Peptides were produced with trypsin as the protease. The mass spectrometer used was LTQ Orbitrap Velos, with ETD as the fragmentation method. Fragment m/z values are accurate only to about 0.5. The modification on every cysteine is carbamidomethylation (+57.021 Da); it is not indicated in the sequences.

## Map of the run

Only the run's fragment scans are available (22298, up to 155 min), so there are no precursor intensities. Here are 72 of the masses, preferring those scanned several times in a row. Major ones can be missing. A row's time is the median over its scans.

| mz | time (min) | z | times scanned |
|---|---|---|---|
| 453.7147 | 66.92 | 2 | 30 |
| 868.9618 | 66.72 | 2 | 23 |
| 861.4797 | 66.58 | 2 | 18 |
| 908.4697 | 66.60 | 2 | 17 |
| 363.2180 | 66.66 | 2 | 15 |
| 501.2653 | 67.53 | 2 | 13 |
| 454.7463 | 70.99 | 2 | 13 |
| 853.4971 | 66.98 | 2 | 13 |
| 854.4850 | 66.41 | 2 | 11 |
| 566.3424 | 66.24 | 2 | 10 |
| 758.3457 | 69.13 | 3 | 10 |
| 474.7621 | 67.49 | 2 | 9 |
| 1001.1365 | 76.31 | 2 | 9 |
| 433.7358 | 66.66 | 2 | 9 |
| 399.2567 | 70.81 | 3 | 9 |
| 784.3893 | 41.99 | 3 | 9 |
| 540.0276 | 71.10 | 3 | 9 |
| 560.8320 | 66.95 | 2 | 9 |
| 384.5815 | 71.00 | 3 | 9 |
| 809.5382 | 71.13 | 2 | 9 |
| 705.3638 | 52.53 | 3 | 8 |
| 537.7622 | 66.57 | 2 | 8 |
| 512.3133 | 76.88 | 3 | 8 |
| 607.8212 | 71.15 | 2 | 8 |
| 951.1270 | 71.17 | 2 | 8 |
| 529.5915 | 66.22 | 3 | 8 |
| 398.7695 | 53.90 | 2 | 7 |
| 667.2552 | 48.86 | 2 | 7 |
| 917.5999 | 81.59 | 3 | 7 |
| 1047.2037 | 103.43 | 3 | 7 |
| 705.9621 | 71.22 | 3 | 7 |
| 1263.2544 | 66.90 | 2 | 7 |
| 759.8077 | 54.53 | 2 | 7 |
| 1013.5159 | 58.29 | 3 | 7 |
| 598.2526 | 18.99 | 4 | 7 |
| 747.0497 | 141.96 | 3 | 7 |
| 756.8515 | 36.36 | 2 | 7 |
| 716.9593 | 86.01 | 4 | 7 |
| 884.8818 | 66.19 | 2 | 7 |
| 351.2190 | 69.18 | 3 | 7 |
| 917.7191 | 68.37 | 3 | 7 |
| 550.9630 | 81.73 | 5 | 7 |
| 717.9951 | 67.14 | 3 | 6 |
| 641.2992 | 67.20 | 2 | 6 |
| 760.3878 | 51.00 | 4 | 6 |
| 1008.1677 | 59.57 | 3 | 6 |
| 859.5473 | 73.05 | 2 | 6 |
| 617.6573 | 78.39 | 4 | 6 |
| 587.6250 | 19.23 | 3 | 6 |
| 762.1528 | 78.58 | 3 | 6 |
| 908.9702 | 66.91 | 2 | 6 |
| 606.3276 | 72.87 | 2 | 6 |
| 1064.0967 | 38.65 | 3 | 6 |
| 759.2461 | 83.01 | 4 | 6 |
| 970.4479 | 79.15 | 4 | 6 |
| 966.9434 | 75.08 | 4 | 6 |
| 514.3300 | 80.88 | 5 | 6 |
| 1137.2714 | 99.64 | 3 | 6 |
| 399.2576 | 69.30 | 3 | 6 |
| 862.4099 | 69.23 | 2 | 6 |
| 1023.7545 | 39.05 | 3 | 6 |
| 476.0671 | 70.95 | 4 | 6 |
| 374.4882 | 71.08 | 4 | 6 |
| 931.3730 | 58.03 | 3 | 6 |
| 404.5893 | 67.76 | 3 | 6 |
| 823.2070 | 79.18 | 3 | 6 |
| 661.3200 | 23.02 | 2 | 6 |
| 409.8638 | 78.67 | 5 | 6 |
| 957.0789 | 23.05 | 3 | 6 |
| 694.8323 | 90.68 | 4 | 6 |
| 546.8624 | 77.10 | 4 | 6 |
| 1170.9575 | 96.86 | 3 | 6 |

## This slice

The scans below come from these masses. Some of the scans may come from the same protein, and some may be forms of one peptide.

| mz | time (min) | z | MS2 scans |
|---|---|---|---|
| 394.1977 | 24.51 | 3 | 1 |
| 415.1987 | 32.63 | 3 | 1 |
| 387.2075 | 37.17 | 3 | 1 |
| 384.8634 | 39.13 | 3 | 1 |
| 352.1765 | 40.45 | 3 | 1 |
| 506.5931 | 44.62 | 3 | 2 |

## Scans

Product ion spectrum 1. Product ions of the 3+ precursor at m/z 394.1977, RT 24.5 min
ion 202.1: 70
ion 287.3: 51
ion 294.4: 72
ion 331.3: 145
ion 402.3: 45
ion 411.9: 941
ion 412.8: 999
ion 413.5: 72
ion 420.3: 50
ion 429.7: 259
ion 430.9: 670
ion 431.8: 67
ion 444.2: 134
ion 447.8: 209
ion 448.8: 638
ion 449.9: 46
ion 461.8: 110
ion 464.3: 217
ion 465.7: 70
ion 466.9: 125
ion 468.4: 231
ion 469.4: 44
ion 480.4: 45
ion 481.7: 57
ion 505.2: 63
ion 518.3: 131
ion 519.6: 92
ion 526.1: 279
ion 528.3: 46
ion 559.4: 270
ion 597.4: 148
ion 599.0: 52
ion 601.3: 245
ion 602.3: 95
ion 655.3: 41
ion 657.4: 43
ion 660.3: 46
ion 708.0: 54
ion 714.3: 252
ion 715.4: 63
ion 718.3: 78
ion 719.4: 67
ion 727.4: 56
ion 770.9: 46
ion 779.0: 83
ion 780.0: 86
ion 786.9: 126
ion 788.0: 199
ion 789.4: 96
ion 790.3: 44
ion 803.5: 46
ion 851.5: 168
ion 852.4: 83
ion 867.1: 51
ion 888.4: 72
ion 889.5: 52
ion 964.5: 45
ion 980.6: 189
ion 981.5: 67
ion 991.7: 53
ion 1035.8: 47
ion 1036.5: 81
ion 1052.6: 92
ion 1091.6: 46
Ion assignments: 331.3 (z3), 468.4 (z4), 718.3 (z6), 789.4 (z7), 518.3 (z9(2+)), 464.3 (c4), 601.3 (c5), 714.3 (c6), 851.5 (c7), 980.6 (c8)
Assignment: EM[Oxidation]VAHLHEAK
Confidence in the match: 99%

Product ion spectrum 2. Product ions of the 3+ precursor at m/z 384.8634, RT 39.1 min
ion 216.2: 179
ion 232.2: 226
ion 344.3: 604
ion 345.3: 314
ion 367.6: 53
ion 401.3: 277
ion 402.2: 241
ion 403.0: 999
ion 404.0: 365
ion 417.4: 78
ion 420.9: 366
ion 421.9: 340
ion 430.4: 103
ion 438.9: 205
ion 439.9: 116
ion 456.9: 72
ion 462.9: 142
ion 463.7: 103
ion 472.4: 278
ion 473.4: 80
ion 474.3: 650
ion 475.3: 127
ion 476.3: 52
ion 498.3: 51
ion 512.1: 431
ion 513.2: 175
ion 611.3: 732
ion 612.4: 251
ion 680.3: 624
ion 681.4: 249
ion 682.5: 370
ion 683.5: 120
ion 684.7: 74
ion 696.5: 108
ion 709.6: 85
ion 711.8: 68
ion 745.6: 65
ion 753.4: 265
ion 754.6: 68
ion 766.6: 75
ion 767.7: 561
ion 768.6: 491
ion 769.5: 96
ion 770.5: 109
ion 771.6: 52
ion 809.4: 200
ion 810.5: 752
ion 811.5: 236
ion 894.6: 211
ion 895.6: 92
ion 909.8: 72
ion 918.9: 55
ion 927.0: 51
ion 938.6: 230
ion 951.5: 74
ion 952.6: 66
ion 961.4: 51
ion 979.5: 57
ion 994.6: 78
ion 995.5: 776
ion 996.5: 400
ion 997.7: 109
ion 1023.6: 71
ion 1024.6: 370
Ion assignments: 216.2 (z2), 344.3 (z3), 401.3 (z4), 472.4 (z5), 680.3 (z7), 809.4 (z8), 1023.6 (z10), 512.1 (z10(2+)), 474.3 (c4), 611.3 (c5), 682.5 (c6), 753.4 (c7), 810.5 (c8), 938.6 (c9), 995.5 (c10)
Assignment: IDVEHAAGQGR
Confidence in the match: 99%

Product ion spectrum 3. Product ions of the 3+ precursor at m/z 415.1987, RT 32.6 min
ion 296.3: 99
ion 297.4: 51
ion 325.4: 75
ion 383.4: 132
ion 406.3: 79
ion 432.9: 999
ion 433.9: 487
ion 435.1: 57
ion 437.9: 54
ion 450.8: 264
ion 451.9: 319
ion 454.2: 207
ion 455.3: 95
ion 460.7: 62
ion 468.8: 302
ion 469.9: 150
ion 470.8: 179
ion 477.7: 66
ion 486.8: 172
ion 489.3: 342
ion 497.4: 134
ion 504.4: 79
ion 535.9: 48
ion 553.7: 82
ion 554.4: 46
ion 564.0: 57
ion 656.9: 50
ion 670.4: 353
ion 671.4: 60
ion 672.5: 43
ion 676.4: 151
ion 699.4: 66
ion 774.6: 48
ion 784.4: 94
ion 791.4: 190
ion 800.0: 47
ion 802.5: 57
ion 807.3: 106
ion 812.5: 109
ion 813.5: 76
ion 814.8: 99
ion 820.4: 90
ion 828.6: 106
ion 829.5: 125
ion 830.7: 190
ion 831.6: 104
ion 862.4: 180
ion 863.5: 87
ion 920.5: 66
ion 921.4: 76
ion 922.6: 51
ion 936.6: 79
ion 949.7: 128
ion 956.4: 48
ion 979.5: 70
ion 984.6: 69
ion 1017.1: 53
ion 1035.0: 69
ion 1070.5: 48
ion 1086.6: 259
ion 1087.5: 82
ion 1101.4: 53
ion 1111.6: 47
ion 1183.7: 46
Ion assignments: 296.3 (z2), 383.4 (z3), 454.2 (z4), 670.4 (z6), 807.3 (z7), 920.5 (z8), 489.3 (z9(2+)), 676.4 (c6), 791.4 (c7), 862.4 (c8), 949.7 (c9), 1086.6 (c10)
Assignment: SYGLHTDASHR
Confidence in the match: 99%

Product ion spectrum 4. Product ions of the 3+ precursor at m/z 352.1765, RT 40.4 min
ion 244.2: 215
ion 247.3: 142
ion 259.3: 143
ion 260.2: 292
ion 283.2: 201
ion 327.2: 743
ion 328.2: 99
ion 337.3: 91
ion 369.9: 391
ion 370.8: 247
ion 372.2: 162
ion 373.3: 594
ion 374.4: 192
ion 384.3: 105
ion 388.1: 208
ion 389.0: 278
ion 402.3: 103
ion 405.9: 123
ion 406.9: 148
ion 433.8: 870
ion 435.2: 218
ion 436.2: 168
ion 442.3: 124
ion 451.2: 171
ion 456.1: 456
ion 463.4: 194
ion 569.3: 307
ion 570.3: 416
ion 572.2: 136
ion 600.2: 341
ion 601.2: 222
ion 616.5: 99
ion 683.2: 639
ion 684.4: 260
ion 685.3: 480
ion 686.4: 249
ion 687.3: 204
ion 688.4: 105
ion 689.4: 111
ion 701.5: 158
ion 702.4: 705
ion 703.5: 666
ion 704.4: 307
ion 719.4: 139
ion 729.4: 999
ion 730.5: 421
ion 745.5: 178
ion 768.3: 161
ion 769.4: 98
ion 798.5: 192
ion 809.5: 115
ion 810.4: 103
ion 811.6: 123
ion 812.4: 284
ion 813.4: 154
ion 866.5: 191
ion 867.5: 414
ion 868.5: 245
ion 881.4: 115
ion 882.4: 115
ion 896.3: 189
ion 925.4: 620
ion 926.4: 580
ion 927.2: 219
Ion assignments: 373.3 (z3), 600.2 (z5), 729.4 (z6), 866.5 (z7), 433.8 (z7(2+)), 327.2 (c3), 456.1 (c4), 569.3 (c5), 683.2 (c6), 812.4 (c7), 406.9 (c7(2+)), 925.4 (c8), 463.4 (c8(2+)), 244.2 (z2 or z4(2+))
Assignment: GDHELNEIK
Confidence in the match: 99%

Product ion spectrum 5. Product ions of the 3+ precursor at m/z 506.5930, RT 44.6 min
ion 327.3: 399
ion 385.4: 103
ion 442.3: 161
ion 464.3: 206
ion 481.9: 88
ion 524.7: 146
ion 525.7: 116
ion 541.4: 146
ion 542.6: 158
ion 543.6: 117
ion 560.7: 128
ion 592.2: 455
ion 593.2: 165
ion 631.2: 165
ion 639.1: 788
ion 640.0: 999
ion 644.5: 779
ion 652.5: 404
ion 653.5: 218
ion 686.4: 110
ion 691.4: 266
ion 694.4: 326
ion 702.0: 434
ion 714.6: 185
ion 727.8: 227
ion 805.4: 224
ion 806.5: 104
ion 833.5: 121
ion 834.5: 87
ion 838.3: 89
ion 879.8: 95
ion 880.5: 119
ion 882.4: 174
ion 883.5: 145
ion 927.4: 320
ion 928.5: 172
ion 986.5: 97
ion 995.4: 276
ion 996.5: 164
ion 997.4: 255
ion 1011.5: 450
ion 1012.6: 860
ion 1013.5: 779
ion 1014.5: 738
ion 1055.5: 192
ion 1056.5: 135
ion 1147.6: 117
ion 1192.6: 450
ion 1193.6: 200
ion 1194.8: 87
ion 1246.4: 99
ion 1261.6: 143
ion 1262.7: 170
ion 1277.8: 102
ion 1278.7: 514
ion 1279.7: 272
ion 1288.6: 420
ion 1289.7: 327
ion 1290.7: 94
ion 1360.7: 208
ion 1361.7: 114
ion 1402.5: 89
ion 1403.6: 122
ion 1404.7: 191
Ion assignments: 327.3 (z3), 592.2 (z5), 691.4 (z6), 833.5 (z8), 542.6 (z10(2+)), 644.5 (z12(2+)), 702.0 (z13(2+)), 686.4 (c6), 927.4 (c9), 1055.5 (c10), 1192.6 (c11), 1360.7 (c13), 464.3 (z4 or c9(2+))
Assignment: VDGM[Oxidation]LHAAVQHAPR
Confidence in the match: 99%

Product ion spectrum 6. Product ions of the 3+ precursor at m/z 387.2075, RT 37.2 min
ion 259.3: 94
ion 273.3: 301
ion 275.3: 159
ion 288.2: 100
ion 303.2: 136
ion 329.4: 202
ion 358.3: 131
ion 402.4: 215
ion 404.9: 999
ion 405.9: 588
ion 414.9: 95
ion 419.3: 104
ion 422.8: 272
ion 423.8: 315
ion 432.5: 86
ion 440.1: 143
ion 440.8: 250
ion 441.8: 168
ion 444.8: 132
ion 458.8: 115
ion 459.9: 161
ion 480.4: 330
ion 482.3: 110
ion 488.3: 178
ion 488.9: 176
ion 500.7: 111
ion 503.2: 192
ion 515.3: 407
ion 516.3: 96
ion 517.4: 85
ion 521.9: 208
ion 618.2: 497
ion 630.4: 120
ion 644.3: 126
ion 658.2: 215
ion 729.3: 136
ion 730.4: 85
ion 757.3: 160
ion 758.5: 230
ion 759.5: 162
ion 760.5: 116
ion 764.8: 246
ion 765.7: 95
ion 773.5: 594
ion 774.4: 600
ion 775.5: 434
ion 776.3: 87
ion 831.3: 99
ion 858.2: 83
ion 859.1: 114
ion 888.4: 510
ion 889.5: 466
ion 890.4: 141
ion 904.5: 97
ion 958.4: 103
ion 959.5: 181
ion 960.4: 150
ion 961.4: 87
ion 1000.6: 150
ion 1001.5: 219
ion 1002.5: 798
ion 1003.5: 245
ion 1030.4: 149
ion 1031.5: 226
Ion assignments: 658.2 (z5), 888.4 (z7), 444.8 (z7(2+)), 959.5 (z8), 480.4 (z8(2+)), 1030.4 (z9), 273.3 (c3), 503.2 (c5), 618.2 (c6), 774.4 (c7), 1002.5 (c9)
Assignment: IAAETDRDIR
Confidence in the match: 90%
Also possible: LRDDTEAAIR, probability 5%
More than one sequence is compatible with the scan.

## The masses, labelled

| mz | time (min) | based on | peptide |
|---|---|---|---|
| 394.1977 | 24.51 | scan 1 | EM[Oxidation]VAHLHEAK |
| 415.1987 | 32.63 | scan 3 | SYGLHTDASHR |
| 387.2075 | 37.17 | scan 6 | IAAETDRDIR |
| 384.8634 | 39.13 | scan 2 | IDVEHAAGQGR |
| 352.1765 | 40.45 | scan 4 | GDHELNEIK |
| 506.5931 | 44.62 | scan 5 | VDGM[Oxidation]LHAAVQHAPR |